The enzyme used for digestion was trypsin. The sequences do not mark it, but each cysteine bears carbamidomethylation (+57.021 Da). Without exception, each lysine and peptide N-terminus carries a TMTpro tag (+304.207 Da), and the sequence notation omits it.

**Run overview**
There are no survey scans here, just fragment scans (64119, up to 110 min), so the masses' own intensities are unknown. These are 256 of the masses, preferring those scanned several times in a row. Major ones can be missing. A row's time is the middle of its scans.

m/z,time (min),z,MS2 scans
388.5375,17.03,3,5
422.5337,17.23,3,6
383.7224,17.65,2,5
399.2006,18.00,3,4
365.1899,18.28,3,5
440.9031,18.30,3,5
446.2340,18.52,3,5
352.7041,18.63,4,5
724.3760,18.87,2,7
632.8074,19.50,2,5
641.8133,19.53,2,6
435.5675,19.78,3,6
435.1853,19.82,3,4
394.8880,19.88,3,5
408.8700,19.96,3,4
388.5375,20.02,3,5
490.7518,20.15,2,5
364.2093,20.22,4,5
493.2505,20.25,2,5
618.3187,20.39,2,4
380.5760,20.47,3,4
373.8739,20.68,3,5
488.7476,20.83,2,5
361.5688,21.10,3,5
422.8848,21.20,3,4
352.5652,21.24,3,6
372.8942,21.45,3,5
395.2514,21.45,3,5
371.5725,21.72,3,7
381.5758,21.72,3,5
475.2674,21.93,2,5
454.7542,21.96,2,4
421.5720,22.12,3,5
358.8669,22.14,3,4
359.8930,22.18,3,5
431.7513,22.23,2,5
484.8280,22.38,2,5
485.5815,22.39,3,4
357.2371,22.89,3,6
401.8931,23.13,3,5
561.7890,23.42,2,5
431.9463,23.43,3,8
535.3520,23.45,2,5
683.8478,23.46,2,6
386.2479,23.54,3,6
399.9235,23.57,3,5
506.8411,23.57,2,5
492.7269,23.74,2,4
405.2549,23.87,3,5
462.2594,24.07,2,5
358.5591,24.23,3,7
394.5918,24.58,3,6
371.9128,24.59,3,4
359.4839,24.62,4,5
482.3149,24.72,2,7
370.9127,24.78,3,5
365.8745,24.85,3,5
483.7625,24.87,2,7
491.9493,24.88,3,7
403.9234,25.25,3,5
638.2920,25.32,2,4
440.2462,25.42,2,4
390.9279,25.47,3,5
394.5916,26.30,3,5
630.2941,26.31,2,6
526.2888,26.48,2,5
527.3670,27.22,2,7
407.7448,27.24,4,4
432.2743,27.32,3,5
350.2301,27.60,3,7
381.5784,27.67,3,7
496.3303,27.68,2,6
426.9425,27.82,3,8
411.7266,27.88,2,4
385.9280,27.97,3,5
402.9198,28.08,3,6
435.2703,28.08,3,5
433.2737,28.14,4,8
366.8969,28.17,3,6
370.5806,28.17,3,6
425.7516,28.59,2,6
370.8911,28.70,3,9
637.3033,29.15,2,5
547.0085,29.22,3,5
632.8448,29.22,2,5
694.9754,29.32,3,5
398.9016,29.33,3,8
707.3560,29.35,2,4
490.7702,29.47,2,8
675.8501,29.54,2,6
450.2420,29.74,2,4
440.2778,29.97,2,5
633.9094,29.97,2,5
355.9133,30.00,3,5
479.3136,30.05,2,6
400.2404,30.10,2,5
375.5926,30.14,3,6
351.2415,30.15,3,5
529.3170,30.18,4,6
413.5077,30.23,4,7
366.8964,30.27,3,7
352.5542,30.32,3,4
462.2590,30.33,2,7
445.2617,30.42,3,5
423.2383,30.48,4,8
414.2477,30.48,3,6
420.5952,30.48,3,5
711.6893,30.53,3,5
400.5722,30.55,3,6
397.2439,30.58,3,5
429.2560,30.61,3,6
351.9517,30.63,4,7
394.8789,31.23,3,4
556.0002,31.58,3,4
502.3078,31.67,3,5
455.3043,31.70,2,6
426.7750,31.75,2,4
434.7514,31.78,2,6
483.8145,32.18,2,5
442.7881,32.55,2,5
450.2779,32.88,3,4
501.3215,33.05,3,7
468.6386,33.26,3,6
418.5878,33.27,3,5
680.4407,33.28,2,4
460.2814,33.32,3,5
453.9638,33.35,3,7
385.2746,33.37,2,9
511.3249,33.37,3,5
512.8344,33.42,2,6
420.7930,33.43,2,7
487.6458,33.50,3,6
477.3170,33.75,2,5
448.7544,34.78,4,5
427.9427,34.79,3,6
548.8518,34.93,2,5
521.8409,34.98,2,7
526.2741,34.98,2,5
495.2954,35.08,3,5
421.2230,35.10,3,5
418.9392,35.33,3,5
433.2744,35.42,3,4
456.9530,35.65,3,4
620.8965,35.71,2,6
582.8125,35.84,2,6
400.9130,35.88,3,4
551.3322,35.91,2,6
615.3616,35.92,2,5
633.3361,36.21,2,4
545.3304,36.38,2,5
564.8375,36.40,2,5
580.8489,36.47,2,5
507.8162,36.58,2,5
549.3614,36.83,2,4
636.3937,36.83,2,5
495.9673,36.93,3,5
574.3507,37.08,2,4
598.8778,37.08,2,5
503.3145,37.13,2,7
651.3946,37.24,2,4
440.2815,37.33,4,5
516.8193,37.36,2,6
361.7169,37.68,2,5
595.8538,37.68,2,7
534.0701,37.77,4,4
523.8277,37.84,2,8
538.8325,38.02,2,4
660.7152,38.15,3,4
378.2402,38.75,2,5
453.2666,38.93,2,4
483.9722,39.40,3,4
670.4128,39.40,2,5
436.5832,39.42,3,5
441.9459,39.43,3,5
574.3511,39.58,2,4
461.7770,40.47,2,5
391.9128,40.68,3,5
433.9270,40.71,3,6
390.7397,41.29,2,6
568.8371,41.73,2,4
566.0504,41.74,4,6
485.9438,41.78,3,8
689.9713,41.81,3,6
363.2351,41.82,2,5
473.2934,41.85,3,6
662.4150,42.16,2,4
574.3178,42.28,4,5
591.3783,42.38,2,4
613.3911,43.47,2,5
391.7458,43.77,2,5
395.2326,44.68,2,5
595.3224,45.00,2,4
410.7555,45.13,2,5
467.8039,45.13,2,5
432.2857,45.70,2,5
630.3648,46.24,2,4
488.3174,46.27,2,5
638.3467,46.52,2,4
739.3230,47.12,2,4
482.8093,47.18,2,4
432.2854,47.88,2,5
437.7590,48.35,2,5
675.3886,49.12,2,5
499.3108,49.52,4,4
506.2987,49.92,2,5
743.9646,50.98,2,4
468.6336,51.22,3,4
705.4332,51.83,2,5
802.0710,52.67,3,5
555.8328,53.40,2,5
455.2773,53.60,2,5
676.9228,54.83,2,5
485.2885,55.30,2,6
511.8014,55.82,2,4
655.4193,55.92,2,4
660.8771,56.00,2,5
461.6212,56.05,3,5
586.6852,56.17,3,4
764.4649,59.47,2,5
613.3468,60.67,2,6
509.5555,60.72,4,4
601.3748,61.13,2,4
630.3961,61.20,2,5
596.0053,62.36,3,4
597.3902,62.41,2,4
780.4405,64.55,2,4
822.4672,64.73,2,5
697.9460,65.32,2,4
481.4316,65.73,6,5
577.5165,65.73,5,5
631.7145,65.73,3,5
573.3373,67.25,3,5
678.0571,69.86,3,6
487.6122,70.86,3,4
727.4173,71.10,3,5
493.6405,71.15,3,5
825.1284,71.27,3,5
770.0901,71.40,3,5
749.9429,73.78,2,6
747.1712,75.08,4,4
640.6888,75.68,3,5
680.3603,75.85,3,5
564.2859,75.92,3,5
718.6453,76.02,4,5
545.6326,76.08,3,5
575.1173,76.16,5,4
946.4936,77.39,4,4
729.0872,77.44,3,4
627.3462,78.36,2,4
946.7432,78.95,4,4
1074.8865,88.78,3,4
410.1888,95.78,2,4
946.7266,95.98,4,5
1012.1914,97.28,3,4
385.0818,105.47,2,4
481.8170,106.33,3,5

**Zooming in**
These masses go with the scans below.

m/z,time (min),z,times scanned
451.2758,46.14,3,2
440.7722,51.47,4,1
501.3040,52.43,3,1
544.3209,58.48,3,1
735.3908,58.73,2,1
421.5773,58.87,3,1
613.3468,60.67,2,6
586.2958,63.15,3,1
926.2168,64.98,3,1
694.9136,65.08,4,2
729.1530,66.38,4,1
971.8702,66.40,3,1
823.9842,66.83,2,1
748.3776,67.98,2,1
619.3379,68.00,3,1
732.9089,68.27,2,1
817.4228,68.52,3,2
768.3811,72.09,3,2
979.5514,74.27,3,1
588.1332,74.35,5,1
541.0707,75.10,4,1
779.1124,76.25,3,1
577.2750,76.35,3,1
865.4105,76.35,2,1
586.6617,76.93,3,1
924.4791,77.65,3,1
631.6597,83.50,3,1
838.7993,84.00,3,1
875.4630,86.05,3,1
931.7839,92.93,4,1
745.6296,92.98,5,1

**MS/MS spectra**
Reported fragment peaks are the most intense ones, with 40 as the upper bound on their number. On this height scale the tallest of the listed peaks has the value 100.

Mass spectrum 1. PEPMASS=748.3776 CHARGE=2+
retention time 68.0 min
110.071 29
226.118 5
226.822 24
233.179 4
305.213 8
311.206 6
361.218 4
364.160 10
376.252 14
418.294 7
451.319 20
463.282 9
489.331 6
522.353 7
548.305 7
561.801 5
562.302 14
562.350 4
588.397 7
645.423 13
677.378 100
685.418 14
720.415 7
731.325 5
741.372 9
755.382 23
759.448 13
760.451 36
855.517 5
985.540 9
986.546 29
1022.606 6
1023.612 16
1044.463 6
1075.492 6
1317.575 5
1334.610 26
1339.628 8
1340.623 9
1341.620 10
Peak labels:
755.382 y6
1044.463 y9 +SSD
741.372 b4
1075.492 b7 +YGN
305.213 cleaved tag
Peptide candidates:
- FSSDYGNVFR: strong, 90%
Likely also present: LAVGDPEHVPAGIYAK, 3+, precursor 749.10. Ions: y1 451.319, b4 645.423, y3 685.418, b5 760.451, b7 986.546, y7 1023.612

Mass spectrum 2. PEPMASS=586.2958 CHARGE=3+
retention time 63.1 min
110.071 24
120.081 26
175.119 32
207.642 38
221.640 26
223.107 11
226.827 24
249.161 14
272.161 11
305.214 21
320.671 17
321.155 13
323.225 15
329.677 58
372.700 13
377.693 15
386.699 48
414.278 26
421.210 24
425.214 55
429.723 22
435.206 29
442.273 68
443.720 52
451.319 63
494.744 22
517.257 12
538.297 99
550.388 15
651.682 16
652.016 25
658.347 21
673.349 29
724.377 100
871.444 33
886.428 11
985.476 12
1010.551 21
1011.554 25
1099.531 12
Peak labels:
175.119 y1 +R
425.214 y3 +SY
538.297 y4 +L
724.377 y5 +W
871.444 y6 +F
1099.531 y8 +NN
442.273 b1 +H
221.640 b1²⁺
272.161 b2²⁺ +T
658.347 b3 +D
329.677 b3²⁺
386.699 b4²⁺ +N
886.428 b5 +N
443.720 b5²⁺
517.257 b6²⁺ +F
321.155 y2-NH3
320.671 b3-H2O²⁺
377.693 b4-H2O²⁺
435.206 b5-NH3²⁺
414.278 a1
110.071 Imm-H
120.081 Imm-F
305.214 cleaved tag
Peptide candidates:
- HTDNNFWLSYR: very strong, 99%

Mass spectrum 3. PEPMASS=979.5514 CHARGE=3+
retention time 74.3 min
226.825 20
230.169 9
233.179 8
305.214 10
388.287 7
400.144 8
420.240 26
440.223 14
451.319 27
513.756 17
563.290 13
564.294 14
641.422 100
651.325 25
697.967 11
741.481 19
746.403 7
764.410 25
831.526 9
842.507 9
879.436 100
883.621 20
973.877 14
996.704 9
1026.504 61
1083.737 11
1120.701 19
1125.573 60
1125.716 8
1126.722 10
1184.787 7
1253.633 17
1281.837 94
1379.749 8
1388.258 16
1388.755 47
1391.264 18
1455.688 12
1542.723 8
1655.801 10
Peak labels:
451.319 y1 +K
883.621 y2 +K
996.704 y3 +L
1083.737 y4 +S
1184.787 y5 +T
1281.837 y6 +P
641.422 y6²⁺
697.967 y7²⁺ +L
741.481 y8²⁺ +S
842.507 y10²⁺ +SD
420.240 b1 +D
564.294 b3 +GS
651.325 b4 +S
764.410 b5 +I
879.436 b6 +D
1026.504 b7 +F
1125.573 b8 +V
1253.633 b9 +Q
1455.688 b11 +SD
1542.723 b12 +S
1655.801 b13 +L
746.403 b5-H2O
973.877 p-NH3³⁺
831.526 internal PTSLK
305.214 cleaved tag
Peptide candidates:
- DGSSIDFVQSDSLPTSLKK: very strong, 99%

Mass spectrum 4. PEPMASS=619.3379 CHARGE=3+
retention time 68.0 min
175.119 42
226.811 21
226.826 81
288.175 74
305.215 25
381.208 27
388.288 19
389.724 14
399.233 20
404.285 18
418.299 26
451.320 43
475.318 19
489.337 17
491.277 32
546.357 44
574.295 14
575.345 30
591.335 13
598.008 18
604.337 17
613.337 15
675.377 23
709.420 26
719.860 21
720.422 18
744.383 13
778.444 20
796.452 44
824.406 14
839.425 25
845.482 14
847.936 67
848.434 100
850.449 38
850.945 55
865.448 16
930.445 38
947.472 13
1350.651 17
Peak labels:
175.119 y1 +R
575.345 y4 +MLR
288.175 y4²⁺
381.208 y6²⁺ +AD
947.472 y8 +GE
574.295 y10²⁺ +SL
719.860 y13²⁺ +AGY
418.299 b1 +I
489.337 b2 +A
546.357 b3 +G
709.420 b4 +Y
796.452 b5 +S
744.383 y6-NH3
930.445 y8-NH3
1350.651 y12-NH3
778.444 b5-H2O
613.337 p-H2O³⁺
305.215 cleaved tag
Peptide candidates:
- IAGYSLGEADMLRR: very strong, 99%

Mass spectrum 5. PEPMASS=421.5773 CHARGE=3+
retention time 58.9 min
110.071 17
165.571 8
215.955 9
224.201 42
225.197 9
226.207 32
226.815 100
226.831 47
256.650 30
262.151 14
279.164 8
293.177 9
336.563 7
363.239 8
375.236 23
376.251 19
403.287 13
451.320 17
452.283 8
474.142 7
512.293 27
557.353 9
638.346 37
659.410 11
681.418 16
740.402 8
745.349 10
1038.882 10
Peak labels:
262.151 y2 +SR
375.236 y3 +L
512.293 y4 +H
256.650 y4²⁺
740.402 y6 +DI
452.283 b1 +F
638.346 b3 +AD
110.071 Imm-H
Peptide candidates:
- FADIHLSR: very strong, 99%

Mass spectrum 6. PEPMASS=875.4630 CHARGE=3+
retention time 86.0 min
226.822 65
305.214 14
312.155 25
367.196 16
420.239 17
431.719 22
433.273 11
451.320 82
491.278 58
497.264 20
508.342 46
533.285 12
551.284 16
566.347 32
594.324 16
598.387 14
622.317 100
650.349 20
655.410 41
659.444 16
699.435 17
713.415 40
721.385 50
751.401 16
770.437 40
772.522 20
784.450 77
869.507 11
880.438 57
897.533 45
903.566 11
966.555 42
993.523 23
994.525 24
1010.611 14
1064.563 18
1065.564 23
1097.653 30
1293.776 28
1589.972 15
Peak labels:
451.320 y1 +K
508.342 y2 +G
655.410 y3 +F
770.437 y4 +D
869.507 y5 +V
966.555 y6 +P
551.284 b2 +MD
650.349 b3 +V
751.401 b4 +T
880.438 b5 +E
993.523 b6 +L
1064.563 b7 +A
312.155 internal PVD
305.214 cleaved tag
994.525 b6 isotope
1065.564 b7 isotope
Peptide candidates:
- MDVTELASGTSFNPVDFGK at M+1: strong, 90%

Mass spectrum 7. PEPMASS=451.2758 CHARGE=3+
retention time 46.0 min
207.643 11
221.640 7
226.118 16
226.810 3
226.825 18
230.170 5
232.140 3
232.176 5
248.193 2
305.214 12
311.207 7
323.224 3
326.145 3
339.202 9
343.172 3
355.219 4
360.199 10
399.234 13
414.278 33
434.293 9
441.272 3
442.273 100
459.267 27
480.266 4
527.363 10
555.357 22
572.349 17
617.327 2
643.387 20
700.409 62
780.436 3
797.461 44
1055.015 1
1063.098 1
Peak labels:
232.140 y2 +GR
360.199 y3 +Q
459.267 y4 +V
572.349 y5 +I
643.387 y6 +A
700.409 y7 +G
797.461 y8 +P
399.234 y8²⁺
442.273 b1 +H
221.640 b1²⁺
555.357 b2 +I
355.219 b4²⁺ +PG
343.172 y3-NH3
780.436 y8-NH3
414.278 a1
527.363 a2
226.118 internal PGA
339.202 internal IPGA
305.214 cleaved tag
Peptide candidates:
- HIPGAIVQGR: very strong, 99%

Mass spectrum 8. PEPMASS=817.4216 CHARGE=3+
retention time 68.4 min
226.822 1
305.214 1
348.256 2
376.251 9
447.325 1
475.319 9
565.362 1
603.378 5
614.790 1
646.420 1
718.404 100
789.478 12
Peak labels:
565.362 y2 +NK
305.214 cleaved tag
Peptide candidates:
- SGGAWM(ox)GNFVEQSTLNK: weak, 60%
- other: weak, 40%

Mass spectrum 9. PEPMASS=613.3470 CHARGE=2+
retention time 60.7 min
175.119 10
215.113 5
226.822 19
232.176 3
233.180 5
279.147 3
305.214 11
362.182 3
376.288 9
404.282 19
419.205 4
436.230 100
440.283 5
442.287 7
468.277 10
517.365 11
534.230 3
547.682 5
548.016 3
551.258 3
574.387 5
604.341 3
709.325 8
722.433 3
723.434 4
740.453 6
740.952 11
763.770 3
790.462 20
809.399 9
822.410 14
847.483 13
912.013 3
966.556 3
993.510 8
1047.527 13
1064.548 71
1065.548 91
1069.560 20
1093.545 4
Peak labels:
175.119 y1 +R
436.230 y4 +GFG
551.258 y5 +D
709.325 y7 +GT
822.410 y8 +L
404.282 b1 +V
517.365 b2 +L
574.387 b3 +G
790.462 b5 +TD
847.483 b6 +G
215.113 y2-NH3
362.182 y3-NH3
419.205 y4-NH3
534.230 y5-NH3
376.288 a1
604.341 p-H2O²⁺
305.214 cleaved tag
Peptide candidates:
- VLGTDGFGR: very strong, 99%

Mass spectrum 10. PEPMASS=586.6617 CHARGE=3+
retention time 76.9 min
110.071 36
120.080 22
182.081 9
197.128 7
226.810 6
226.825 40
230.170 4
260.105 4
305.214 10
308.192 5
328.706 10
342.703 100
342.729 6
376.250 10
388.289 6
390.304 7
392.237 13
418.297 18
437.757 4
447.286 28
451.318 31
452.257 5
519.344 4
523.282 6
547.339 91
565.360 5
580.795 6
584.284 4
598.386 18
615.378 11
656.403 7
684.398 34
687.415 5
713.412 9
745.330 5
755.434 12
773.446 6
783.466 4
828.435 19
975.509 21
Peak labels:
451.318 y1 +K
598.386 y2 +F
713.412 y3 +D
828.435 y4 +D
975.509 y5 +F
418.297 b1 +I
547.339 b2 +E
684.398 b3 +H
342.703 b3²⁺
783.466 b4 +V
392.237 b4²⁺
523.282 b6²⁺ +FD
580.795 b7²⁺ +D
390.304 a1
519.344 a2
656.403 a3
110.071 Imm-H
120.080 Imm-F
305.214 cleaved tag
Peptide candidates:
- IEHVFDDFK: very strong, 99%

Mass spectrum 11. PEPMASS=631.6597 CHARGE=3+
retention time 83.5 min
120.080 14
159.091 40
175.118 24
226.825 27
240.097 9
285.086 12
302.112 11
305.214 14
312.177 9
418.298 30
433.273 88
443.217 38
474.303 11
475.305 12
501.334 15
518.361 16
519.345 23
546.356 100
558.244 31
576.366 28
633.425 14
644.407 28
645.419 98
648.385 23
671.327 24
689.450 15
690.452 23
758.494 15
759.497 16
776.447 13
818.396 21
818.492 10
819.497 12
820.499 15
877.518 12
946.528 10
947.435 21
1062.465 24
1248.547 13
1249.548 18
Peak labels:
175.118 y1 +R
312.177 y2 +H
443.217 y3 +M
558.244 y4 +D
671.327 y5 +I
818.396 y6 +F
947.435 y7 +E
1062.465 y8 +D
1248.547 y9 +W
433.273 b1 +Q
546.356 b2 +I
645.419 b3 +V
946.528 b5 +WD
518.361 a2
302.112 internal WD
120.080 Imm-F
159.091 Imm-W
305.214 cleaved tag
1249.548 y9 isotope
Peptide candidates:
- QIVWDEFIDMHR: very strong, 99%
Likely also present: LTGLEGEQLGIVSLR, 3+, precursor 630.37. Ions: y4 474.303, b2 519.345, b3 576.366, y6 644.407, b4 689.450, b5 818.492

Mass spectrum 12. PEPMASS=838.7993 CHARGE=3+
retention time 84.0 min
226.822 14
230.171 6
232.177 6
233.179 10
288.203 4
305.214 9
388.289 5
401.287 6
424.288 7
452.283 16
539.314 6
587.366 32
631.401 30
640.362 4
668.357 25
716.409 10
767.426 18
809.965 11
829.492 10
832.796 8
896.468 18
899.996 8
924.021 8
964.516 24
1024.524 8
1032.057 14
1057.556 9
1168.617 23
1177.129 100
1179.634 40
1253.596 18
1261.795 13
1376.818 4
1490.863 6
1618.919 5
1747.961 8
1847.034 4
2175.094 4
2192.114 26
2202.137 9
Peak labels:
288.203 y2 +IR
401.287 y3 +L
587.366 y4 +W
716.409 y5 +E
829.492 y6 +L
1261.795 y7 +K
631.401 y7²⁺
1376.818 y8 +D
1490.863 y9 +N
1618.919 y10 +Q
809.965 y10²⁺
1747.961 y11 +E
1847.034 y12 +V
924.021 y12²⁺
1032.057 y14²⁺ +SE
452.283 b1 +F
539.314 b2 +S
668.357 b3 +E
767.426 b4 +V
896.468 b5 +E
1024.524 b6 +Q
1253.596 b8 +ND
899.996 b10²⁺ +KL
964.516 b11²⁺ +E
1057.556 b12²⁺ +W
424.288 a1
640.362 a3
832.796 p-H2O³⁺
305.214 cleaved tag
Peptide candidates:
- FSEVEQNDKLEWLIR: very strong, 99%

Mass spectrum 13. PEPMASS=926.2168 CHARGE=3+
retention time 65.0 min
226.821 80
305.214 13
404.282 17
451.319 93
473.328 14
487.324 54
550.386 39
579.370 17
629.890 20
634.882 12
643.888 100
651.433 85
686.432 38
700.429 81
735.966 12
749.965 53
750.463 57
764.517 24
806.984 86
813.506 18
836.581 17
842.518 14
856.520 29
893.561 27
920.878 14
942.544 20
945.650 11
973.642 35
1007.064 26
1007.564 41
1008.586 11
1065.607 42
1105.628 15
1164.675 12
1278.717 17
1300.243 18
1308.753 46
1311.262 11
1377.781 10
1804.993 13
Peak labels:
451.319 y1 +K
550.386 y2 +V
651.433 y3 +T
764.517 y4 +I
893.561 y5 +E
1008.586 y6 +D
1065.607 y7 +G
1164.675 y8 +V
1278.717 y9 +N
1377.781 y10 +V
404.282 b1 +V
836.581 b2 +K
973.642 b3 +H
487.324 b3²⁺
579.370 b5²⁺ +PS
643.888 b6²⁺ +E
700.429 b7²⁺ +I
749.965 b8²⁺ +V
806.984 b9²⁺ +N
856.520 b10²⁺ +V
942.544 b12²⁺ +GD
1007.064 b13²⁺ +E
634.882 b6-H2O²⁺
945.650 a3
305.214 cleaved tag
750.463 b8²⁺ isotope
1007.564 b13²⁺ isotope
Peptide candidates:
- VKHPSEIVNVGDEITVK: very strong, 99%

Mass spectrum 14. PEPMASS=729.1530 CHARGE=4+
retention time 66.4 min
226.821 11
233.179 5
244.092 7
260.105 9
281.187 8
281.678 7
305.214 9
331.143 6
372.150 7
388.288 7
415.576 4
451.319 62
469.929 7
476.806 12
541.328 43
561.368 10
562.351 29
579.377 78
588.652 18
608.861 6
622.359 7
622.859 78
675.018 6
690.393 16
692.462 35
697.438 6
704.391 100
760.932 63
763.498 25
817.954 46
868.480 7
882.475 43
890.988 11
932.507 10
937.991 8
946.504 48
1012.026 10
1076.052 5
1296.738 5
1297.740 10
Peak labels:
451.319 y1 +K
579.377 y2 +Q
692.462 y3 +I
763.498 y4 +A
476.806 b3²⁺ +SQK
541.328 b4²⁺ +E
622.859 b5²⁺ +Y
704.391 b6²⁺ +Y
760.932 b7²⁺ +L
817.954 b8²⁺ +N
882.475 b9²⁺ +E
946.504 b10²⁺ +Q
1012.026 b11²⁺ +M
1076.052 b12²⁺ +Q
561.368 y2-H2O
562.351 y2-NH3
281.678 y2-NH3²⁺
937.991 b10-NH3²⁺
244.092 internal NE
260.105 internal QM
331.143 internal MQA
372.150 internal NEQ
305.214 cleaved tag
Peptide candidates:
- SQKEYYLNEQMQAIQK: very strong, 99%

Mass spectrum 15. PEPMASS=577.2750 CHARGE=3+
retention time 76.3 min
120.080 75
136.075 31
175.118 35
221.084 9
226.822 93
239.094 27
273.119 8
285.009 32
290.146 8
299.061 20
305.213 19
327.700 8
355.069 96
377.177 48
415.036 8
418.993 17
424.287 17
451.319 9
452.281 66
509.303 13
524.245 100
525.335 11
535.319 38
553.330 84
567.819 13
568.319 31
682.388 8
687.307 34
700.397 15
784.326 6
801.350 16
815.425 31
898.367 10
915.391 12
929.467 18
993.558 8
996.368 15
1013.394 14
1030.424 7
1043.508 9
Peak labels:
175.118 y1 +R
290.146 y2 +D
377.177 y3 +S
524.245 y4 +F
687.307 y5 +Y
801.350 y6 +N
915.391 y7 +N
1030.424 y8 +D
452.281 b1 +F
553.330 b2 +T
700.397 b3 +F
815.425 b4 +D
929.467 b5 +N
1043.508 b6 +N
273.119 y2-NH3
784.326 y6-NH3
898.367 y7-NH3
1013.394 y8-NH3
535.319 b2-H2O
682.388 b3-H2O
424.287 a1
525.335 a2
120.080 Imm-F
136.075 Imm-Y
305.213 cleaved tag
Peptide candidates:
- FTFDNNYFSDR: very strong, 99%

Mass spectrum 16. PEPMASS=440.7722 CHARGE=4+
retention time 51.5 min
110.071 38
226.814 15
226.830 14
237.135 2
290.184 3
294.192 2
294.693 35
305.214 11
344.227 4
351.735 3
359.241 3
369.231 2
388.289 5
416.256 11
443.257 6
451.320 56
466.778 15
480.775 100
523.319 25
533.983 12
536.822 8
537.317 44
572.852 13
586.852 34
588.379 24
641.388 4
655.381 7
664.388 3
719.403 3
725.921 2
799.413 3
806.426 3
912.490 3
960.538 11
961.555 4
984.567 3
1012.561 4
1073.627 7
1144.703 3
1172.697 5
Peak labels:
451.320 y1 +K
588.379 y2 +H
294.693 y2²⁺
344.227 y3²⁺ +V
351.735 b3²⁺ +QRL
416.256 b4²⁺ +E
960.538 b5 +E
480.775 b5²⁺
1073.627 b6 +I
537.317 b6²⁺
1172.697 b7 +V
586.852 b7²⁺
655.381 b8²⁺ +H
1144.703 a7
237.135 internal VH
110.071 Imm-H
305.214 cleaved tag
Peptide candidates:
- QRLEEIVHK: very strong, 99%

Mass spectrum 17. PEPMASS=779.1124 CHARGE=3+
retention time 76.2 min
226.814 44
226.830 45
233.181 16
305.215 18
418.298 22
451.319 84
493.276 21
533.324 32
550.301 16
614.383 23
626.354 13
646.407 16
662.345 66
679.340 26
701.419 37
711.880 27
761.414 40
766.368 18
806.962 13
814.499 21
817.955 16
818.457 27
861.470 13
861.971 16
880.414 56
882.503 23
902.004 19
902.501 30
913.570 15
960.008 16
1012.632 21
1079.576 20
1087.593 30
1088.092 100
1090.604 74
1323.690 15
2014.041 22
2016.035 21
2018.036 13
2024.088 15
Peak labels:
451.319 y1 +K
614.383 y2 +Y
701.419 y3 +S
814.499 y4 +L
913.570 y5 +V
1012.632 y6 +V
902.004 y12²⁺
418.298 b1 +L
533.324 b2 +D
646.407 b3 +L
1323.690 b8
662.345 b8²⁺
711.880 b9²⁺ +V
761.414 b10²⁺ +V
817.955 b11²⁺ +L
861.470 b12²⁺ +S
305.215 cleaved tag
818.457 b11²⁺ isotope
861.971 b12²⁺ isotope
902.501 y12²⁺ isotope
Peptide candidates:
- LDLYRDQDVVLSYK: very strong, 99%

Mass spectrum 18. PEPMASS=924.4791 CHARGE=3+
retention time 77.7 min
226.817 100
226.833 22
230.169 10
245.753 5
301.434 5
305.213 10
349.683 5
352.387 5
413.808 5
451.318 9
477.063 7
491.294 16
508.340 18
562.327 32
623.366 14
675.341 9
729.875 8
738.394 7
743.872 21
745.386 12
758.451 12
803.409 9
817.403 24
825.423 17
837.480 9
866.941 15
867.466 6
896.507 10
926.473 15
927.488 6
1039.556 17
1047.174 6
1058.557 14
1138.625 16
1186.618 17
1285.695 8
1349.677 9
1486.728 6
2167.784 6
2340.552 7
Peak labels:
451.318 y1 +K
508.340 y2 +G
623.366 y3 +D
738.394 y4 +D
825.423 y5 +S
926.473 y6 +T
1039.556 y7 +L
1138.625 y8 +V
1285.695 y9 +F
491.294 b1 +W
562.327 b2 +A
758.451 b4 +PV
1058.557 b8
1186.618 b9 +Q
1349.677 b10 +Y
1486.728 b11 +H
743.872 b11²⁺
817.403 b12²⁺ +F
866.941 b13²⁺ +V
305.213 cleaved tag
Peptide candidates:
- WAPVGGADQYHFVLTSDDGK: very strong, 99%

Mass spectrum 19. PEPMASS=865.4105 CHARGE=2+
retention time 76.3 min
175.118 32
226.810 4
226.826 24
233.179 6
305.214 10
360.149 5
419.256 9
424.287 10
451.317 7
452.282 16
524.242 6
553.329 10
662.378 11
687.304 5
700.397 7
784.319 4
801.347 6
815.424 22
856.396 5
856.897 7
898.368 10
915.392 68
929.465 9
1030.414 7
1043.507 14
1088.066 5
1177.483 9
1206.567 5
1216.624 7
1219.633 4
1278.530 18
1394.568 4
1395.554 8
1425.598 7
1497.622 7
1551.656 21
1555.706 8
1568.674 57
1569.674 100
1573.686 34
The same neutral mass as scan 15, in a different charge state and at about the same time. Recurring here: that scan's b5, b6, y1, y4, y5, y6, y7 and y8.
Peak labels:
175.118 y1 +R
524.242 y4 +FSD
687.304 y5 +Y
801.347 y6 +N
915.392 y7 +N
1030.414 y8 +D
1177.483 y9 +F
1278.530 y10 +T
452.282 b1 +F
553.329 b2 +T
700.397 b3 +F
815.424 b4 +D
929.465 b5 +N
1043.507 b6 +N
1206.567 b7 +Y
1555.706 b10 +FSD
360.149 y3-NH3
784.319 y6-NH3
898.368 y7-NH3
424.287 a1
856.396 p-H2O²⁺
856.897 p-NH3²⁺
305.214 cleaved tag
Peptide candidates:
- FTFDNNYFSDR: very strong, 99%

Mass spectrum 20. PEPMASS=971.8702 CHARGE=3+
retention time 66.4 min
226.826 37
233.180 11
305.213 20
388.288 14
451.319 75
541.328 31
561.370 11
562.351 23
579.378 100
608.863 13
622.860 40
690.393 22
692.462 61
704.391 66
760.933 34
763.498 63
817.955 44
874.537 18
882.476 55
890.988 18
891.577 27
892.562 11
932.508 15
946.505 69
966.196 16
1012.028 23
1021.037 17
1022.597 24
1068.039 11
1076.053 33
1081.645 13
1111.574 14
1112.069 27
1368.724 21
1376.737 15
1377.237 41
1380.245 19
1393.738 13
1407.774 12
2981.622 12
The same neutral mass as scan 14, in a different charge state and at about the same time. The peaks in common include that scan's b9²⁺, b10²⁺, b11²⁺, b12²⁺, y1, y2, y3 and y4.
Peak labels:
451.319 y1 +K
579.378 y2 +Q
692.462 y3 +I
763.498 y4 +A
1022.597 y6 +MQ
1393.738 y9 +NEQ
1081.645 b4
541.328 b4²⁺
622.860 b5²⁺ +Y
1407.774 b6 +Y
704.391 b6²⁺
760.933 b7²⁺ +L
817.955 b8²⁺ +N
882.476 b9²⁺ +E
946.505 b10²⁺ +Q
1012.028 b11²⁺ +M
1076.053 b12²⁺ +Q
1111.574 b13²⁺ +A
561.370 y2-H2O
562.351 y2-NH3
874.537 y5-NH3
966.196 p-NH3³⁺
305.213 cleaved tag
1112.069 b13²⁺ isotope
Peptide candidates:
- SQKEYYLNEQMQAIQK: very strong, 99%

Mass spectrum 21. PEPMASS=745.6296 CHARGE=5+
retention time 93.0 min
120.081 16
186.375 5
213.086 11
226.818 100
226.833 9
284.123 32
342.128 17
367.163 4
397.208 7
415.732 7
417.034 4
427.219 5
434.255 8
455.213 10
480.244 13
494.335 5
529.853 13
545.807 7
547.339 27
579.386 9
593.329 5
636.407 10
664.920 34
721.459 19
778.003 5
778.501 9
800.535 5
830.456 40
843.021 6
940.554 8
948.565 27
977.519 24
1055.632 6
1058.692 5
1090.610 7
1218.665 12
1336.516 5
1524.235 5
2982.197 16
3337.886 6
Peak labels:
494.335 y6²⁺
1058.692 y7 +A
529.853 y7²⁺
579.386 y8²⁺ +V
636.407 y9²⁺ +N
664.920 y10²⁺ +G
721.459 y11²⁺ +I
778.003 y12²⁺ +I
948.565 y15²⁺ +PDE
1055.632 y17²⁺ +TI
434.255 b1 +E
547.339 b2 +L
830.456 b5 +PAD
977.519 b6 +F
1090.610 b7 +I
1218.665 b8 +Q
800.535 y4-NH3
213.086 internal PD
284.123 internal PAD
342.128 internal PDE
397.208 internal LPAD
427.219 internal TIPD
455.213 internal IPDE
120.081 Imm-F
778.501 y12²⁺ isotope
Peptide candidates:
- ELPADFIQPDAITIPDEIIGNVAAVPIRK: very strong, 99%

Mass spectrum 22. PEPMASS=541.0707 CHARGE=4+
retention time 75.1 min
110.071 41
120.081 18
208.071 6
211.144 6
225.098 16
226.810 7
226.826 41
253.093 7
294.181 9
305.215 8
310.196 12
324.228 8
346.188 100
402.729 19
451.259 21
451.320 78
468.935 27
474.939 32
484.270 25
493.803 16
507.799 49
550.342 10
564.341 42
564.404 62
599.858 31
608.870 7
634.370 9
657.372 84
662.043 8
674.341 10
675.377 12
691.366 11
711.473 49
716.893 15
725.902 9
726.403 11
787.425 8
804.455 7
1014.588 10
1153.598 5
Peak labels:
451.320 y1 +K
564.404 y2 +L
711.473 y3 +F
691.366 b3 +RDD
346.188 b3²⁺
804.455 b4 +I
402.729 b4²⁺
451.259 b5²⁺ +P
1014.588 b6 +L
507.799 b6²⁺
564.341 b7²⁺ +L
599.858 b8²⁺ +A
657.372 b9²⁺ +N(deam)
725.902 b10²⁺ +H
484.270 b10³⁺
674.341 b3-NH3
787.425 b4-NH3
716.893 b10-H2O²⁺
211.144 internal IP
225.098 internal N(deam)H-CO
253.093 internal N(deam)H
324.228 internal IPL
110.071 Imm-H
120.081 Imm-F
305.215 cleaved tag
726.403 b10²⁺ isotope
Peptide candidates:
- RDDIPLLAN(deam)HFLK: very strong, 99%

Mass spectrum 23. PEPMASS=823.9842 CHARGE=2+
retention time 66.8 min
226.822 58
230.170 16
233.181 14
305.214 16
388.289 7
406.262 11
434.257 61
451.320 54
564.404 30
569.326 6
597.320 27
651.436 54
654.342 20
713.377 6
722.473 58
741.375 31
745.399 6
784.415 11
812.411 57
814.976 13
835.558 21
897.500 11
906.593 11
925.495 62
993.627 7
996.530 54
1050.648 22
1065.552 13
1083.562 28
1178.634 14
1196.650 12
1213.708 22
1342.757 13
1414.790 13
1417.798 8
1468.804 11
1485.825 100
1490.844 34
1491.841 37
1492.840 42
Peak labels:
451.320 y1 +K
564.404 y2 +L
651.436 y3 +S
722.473 y4 +A
835.558 y5 +I
906.593 y6 +A
993.627 y7 +S
1050.648 y8 +G
1213.708 y9 +Y
434.257 b1 +E
597.320 b2 +Y
654.342 b3 +G
741.375 b4 +S
812.411 b5 +A
925.495 b6 +I
996.530 b7 +A
1083.562 b8 +S
1196.650 b9 +L
1065.552 b8-H2O
1178.634 b9-H2O
406.262 a1
569.326 a2
713.377 a4
784.415 a5
897.500 a6
814.976 p-H2O²⁺
305.214 cleaved tag
Peptide candidates:
- EYGSAIASLK: very strong, 99%

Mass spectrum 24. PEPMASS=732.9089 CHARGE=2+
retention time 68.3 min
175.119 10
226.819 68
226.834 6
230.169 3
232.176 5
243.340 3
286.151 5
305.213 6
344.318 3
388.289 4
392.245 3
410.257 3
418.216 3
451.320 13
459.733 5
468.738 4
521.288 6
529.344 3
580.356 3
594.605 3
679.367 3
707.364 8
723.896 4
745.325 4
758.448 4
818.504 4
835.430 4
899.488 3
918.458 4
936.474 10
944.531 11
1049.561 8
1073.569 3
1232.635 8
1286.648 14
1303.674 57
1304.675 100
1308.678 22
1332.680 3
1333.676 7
Peak labels:
175.119 y1 +R
529.344 y4 +LIQ
758.448 y6 +QT
944.531 y7 +W
1073.569 y8 +E
392.245 b1 +S
521.288 b2 +E
707.364 b3 +W
835.430 b4 +Q
936.474 b5 +T
1049.561 b6 +L
286.151 y2-NH3
918.458 b5-H2O
679.367 a3
723.896 p-H2O²⁺
305.213 cleaved tag
Peptide candidates:
- SEWQTLIQR: very strong, 99%

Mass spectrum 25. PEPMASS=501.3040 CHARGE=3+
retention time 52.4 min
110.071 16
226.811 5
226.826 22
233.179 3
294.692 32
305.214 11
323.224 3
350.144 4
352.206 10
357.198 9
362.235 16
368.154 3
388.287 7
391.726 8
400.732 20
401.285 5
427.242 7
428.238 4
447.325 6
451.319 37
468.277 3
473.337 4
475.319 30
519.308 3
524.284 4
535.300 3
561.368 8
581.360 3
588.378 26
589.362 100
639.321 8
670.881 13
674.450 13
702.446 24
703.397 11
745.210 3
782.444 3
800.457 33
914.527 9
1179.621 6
Peak labels:
451.319 y1 +K
588.378 y2 +H
294.692 y2²⁺
352.206 y3²⁺ +D
800.457 y4 +P
400.732 y4²⁺
362.235 b1 +G
475.319 b2 +I
589.362 b3 +N
702.446 b4 +I
914.527 b6 +PD
782.444 y4-H2O
391.726 y4-H2O²⁺
447.325 a2
561.368 a3
674.450 a4
350.144 internal PDH
110.071 Imm-H
305.214 cleaved tag
Peptide candidates:
- GINIPDHK: very strong, 99%

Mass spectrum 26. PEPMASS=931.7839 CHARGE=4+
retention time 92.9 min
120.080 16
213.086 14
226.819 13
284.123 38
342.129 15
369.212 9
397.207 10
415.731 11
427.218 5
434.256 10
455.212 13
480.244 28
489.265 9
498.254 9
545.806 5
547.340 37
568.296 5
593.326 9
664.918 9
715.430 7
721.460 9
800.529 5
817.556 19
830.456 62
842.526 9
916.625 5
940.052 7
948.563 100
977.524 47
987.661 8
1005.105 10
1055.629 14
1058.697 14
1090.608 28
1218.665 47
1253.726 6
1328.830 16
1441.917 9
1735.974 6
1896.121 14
The same neutral mass as scan 21, at another charge and at about the same time. Recurring here: scan 21's b6, b7, b8, y7, y10²⁺, y11²⁺, y15²⁺ and y17²⁺.
Peak labels:
817.556 y4
916.625 y5 +V
987.661 y6 +A
1058.697 y7 +A
1328.830 y10 +GNV
664.918 y10²⁺
1441.917 y11 +I
721.460 y11²⁺
842.526 y13²⁺ +EI
1896.121 y15 +PD
948.563 y15²⁺
1005.105 y16²⁺ +I
1055.629 y17²⁺ +T
1253.726 y21²⁺
434.256 b1 +E
547.340 b2 +L
715.430 b4 +PA
830.456 b5 +D
977.524 b6 +F
1090.608 b7 +I
1218.665 b8 +Q
800.529 y4-NH3
940.052 y15-NH3²⁺
213.086 internal PD
284.123 internal PAD
342.129 internal PDE
397.207 internal LPAD
427.218 internal TIPD
455.212 internal IPDE
498.254 internal PDAIT
568.296 internal PDEII
120.080 Imm-F
Peptide candidates:
- ELPADFIQPDAITIPDEIIGNVAAVPIRK: very strong, 99%

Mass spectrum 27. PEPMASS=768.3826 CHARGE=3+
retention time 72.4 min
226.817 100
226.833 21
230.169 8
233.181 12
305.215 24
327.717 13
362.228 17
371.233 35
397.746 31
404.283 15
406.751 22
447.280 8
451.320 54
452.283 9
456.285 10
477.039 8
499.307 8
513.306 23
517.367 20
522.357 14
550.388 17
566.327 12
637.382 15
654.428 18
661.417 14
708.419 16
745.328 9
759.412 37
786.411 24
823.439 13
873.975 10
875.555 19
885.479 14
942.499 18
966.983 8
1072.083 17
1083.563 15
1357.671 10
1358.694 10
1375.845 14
Peak labels:
451.320 y1 +K
522.357 y2 +A
637.382 y3 +D
708.419 y4 +A
1083.563 y7 +PYD
452.283 b1 +F
566.327 b2 +N
786.411 b4 +YG
885.479 b5 +V
942.499 b6 +G
305.215 cleaved tag
Peptide candidates:
- FNYGVGMM(ox)PYDADAK: weak, 55%
- FNYGVGM(ox)MPYDADAK: weak, 40%
The doubt is over which residue is modified.

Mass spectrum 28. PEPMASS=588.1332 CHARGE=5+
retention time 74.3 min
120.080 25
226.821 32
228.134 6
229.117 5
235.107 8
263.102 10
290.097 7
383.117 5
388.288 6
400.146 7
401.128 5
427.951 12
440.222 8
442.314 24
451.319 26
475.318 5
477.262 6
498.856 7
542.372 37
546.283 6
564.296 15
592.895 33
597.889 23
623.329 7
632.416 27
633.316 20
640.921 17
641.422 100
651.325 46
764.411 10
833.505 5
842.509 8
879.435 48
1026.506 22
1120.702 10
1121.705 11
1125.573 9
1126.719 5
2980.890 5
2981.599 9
The same neutral mass as scan 3, at another charge and at about the same time. The peaks in common include scan 3's b4, b5, b6, b7, b8, y1, y6²⁺ and y10²⁺.
Peak labels:
451.319 y1 +K
442.314 y2²⁺ +K
498.856 y3²⁺ +L
542.372 y4²⁺ +S
592.895 y5²⁺ +T
641.422 y6²⁺ +P
427.951 y6³⁺
842.509 y10²⁺
477.262 b2 +DG
564.296 b3 +S
651.325 b4 +S
764.411 b5 +I
879.435 b6 +D
1026.506 b7 +F
1125.573 b8 +V
632.416 y6-H2O²⁺
833.505 y10-H2O²⁺
546.283 b3-H2O
633.316 b4-H2O
623.329 a4
228.134 internal VQ
229.117 internal ID
235.107 internal DF-CO
263.102 internal DF
290.097 internal SDS
120.080 Imm-F
Peptide candidates:
- DGSSIDFVQSDSLPTSLKK: very strong, 99%

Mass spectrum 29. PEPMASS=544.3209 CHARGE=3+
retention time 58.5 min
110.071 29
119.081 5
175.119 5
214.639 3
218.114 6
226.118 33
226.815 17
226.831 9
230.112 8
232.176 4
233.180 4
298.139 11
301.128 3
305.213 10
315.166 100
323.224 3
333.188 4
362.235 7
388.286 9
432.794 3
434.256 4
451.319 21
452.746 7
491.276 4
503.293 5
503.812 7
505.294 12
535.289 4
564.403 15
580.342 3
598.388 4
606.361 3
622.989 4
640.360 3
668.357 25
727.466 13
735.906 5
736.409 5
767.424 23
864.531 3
Peak labels:
451.319 y1 +K
564.403 y2 +L
727.466 y3 +Y
864.531 y4 +H
434.256 b1 +E
505.294 b2 +A
668.357 b3 +Y
767.424 b4 +V
452.746 b5²⁺ +H
640.360 a3
110.071 Imm-H
305.213 cleaved tag
Peptide candidates:
- EAYVHYLK: very strong, 98%

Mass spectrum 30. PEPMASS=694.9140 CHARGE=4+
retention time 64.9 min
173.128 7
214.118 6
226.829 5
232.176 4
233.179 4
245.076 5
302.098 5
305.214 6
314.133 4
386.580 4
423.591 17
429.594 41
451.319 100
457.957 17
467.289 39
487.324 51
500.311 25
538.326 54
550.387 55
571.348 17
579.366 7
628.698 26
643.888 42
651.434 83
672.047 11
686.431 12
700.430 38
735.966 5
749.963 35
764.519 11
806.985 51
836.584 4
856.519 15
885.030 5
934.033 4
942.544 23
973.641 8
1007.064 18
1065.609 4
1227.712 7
The same neutral mass as scan 13, at another charge and at about the same time. Shared peaks include scan 13's b10²⁺, b12²⁺, b13²⁺, y1, y2, y3, y4 and y7.
Peak labels:
451.319 y1 +K
550.387 y2 +V
651.434 y3 +T
764.519 y4 +I
1065.609 y7 +GDE
836.584 b2 +VK
973.641 b3 +H
487.324 b3²⁺
579.366 b5²⁺ +PS
386.580 b5³⁺
643.888 b6²⁺ +E
429.594 b6³⁺
700.430 b7²⁺ +I
467.289 b7³⁺
749.963 b8²⁺ +V
500.311 b8³⁺
806.985 b9²⁺ +N
538.326 b9³⁺
856.519 b10²⁺ +V
571.348 b10³⁺
885.030 b11²⁺ +G
942.544 b12²⁺ +D
628.698 b12³⁺
1007.064 b13²⁺ +E
934.033 b12-NH3²⁺
214.118 internal VN
245.076 internal DE
302.098 internal GDE
314.133 internal PSE
305.214 cleaved tag
Peptide candidates:
- VKHPSEIVNVGDEITVK: very strong, 99%

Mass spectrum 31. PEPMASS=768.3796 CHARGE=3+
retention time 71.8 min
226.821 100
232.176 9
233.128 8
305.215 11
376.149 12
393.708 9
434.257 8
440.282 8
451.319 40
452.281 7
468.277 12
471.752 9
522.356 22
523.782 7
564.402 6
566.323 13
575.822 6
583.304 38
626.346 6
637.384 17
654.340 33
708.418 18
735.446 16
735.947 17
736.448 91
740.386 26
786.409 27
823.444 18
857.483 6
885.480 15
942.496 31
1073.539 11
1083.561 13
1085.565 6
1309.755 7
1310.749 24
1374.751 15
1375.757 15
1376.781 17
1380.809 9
Peak labels:
451.319 y1 +K
522.356 y2 +A
637.384 y3 +D
708.418 y4 +A
823.444 y5 +D
1083.561 y7 +PY
452.281 b1 +F
566.323 b2 +N
786.409 b4 +YG
885.480 b5 +V
942.496 b6 +G
1073.539 b7 +M
857.483 a5
376.149 internal PYD
305.215 cleaved tag
Peptide candidates:
- FNYGVGMM(ox)PYDADAK: strong, 95%

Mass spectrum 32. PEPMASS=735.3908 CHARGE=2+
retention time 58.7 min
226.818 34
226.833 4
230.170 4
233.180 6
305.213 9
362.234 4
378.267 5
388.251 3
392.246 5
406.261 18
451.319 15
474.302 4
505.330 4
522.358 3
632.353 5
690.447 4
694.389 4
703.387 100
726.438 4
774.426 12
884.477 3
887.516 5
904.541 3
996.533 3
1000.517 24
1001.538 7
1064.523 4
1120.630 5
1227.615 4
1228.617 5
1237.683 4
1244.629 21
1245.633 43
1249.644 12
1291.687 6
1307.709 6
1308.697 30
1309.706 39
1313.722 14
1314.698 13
Peak labels:
1064.523 y9
406.261 b1 +T
632.353 b3 +PE
703.387 b4 +A
774.426 b5 +A
887.516 b6 +L
1001.538 b7 +N
1000.517 y9-CH4SO
378.267 a1
305.213 cleaved tag
Peptide candidates:
- TPEAALNFM(ox)R: very strong, 99%

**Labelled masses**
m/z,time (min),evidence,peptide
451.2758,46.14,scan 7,HIPGAIVQGR
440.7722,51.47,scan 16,QRLEEIVHK
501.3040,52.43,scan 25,GINIPDHK
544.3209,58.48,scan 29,EAYVHYLK
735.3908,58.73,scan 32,TPEAALNFM(ox)R
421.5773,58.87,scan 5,FADIHLSR
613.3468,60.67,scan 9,VLGTDGFGR
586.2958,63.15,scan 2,HTDNNFWLSYR
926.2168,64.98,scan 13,VKHPSEIVNVGDEITVK
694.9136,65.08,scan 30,VKHPSEIVNVGDEITVK
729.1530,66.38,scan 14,SQKEYYLNEQMQAIQK
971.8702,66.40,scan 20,SQKEYYLNEQMQAIQK
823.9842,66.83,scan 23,EYGSAIASLK
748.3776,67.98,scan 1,FSSDYGNVFR
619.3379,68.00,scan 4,IAGYSLGEADMLRR
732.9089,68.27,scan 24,SEWQTLIQR
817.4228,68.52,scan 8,SGGAWM(ox)GNFVEQSTLNK (uncertain)
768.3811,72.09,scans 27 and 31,FNYGVGMM(ox)PYDADAK
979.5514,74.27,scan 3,DGSSIDFVQSDSLPTSLKK
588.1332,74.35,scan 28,DGSSIDFVQSDSLPTSLKK
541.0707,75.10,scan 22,RDDIPLLAN(deam)HFLK
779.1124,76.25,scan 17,LDLYRDQDVVLSYK
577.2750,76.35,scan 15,FTFDNNYFSDR
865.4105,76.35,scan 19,FTFDNNYFSDR
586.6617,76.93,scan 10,IEHVFDDFK
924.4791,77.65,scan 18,WAPVGGADQYHFVLTSDDGK
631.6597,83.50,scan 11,QIVWDEFIDMHR
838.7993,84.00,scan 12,FSEVEQNDKLEWLIR
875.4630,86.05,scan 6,MDVTELASGTSFNPVDFGK at M+1
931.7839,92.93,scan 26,ELPADFIQPDAITIPDEIIGNVAAVPIRK
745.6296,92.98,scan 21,ELPADFIQPDAITIPDEIIGNVAAVPIRK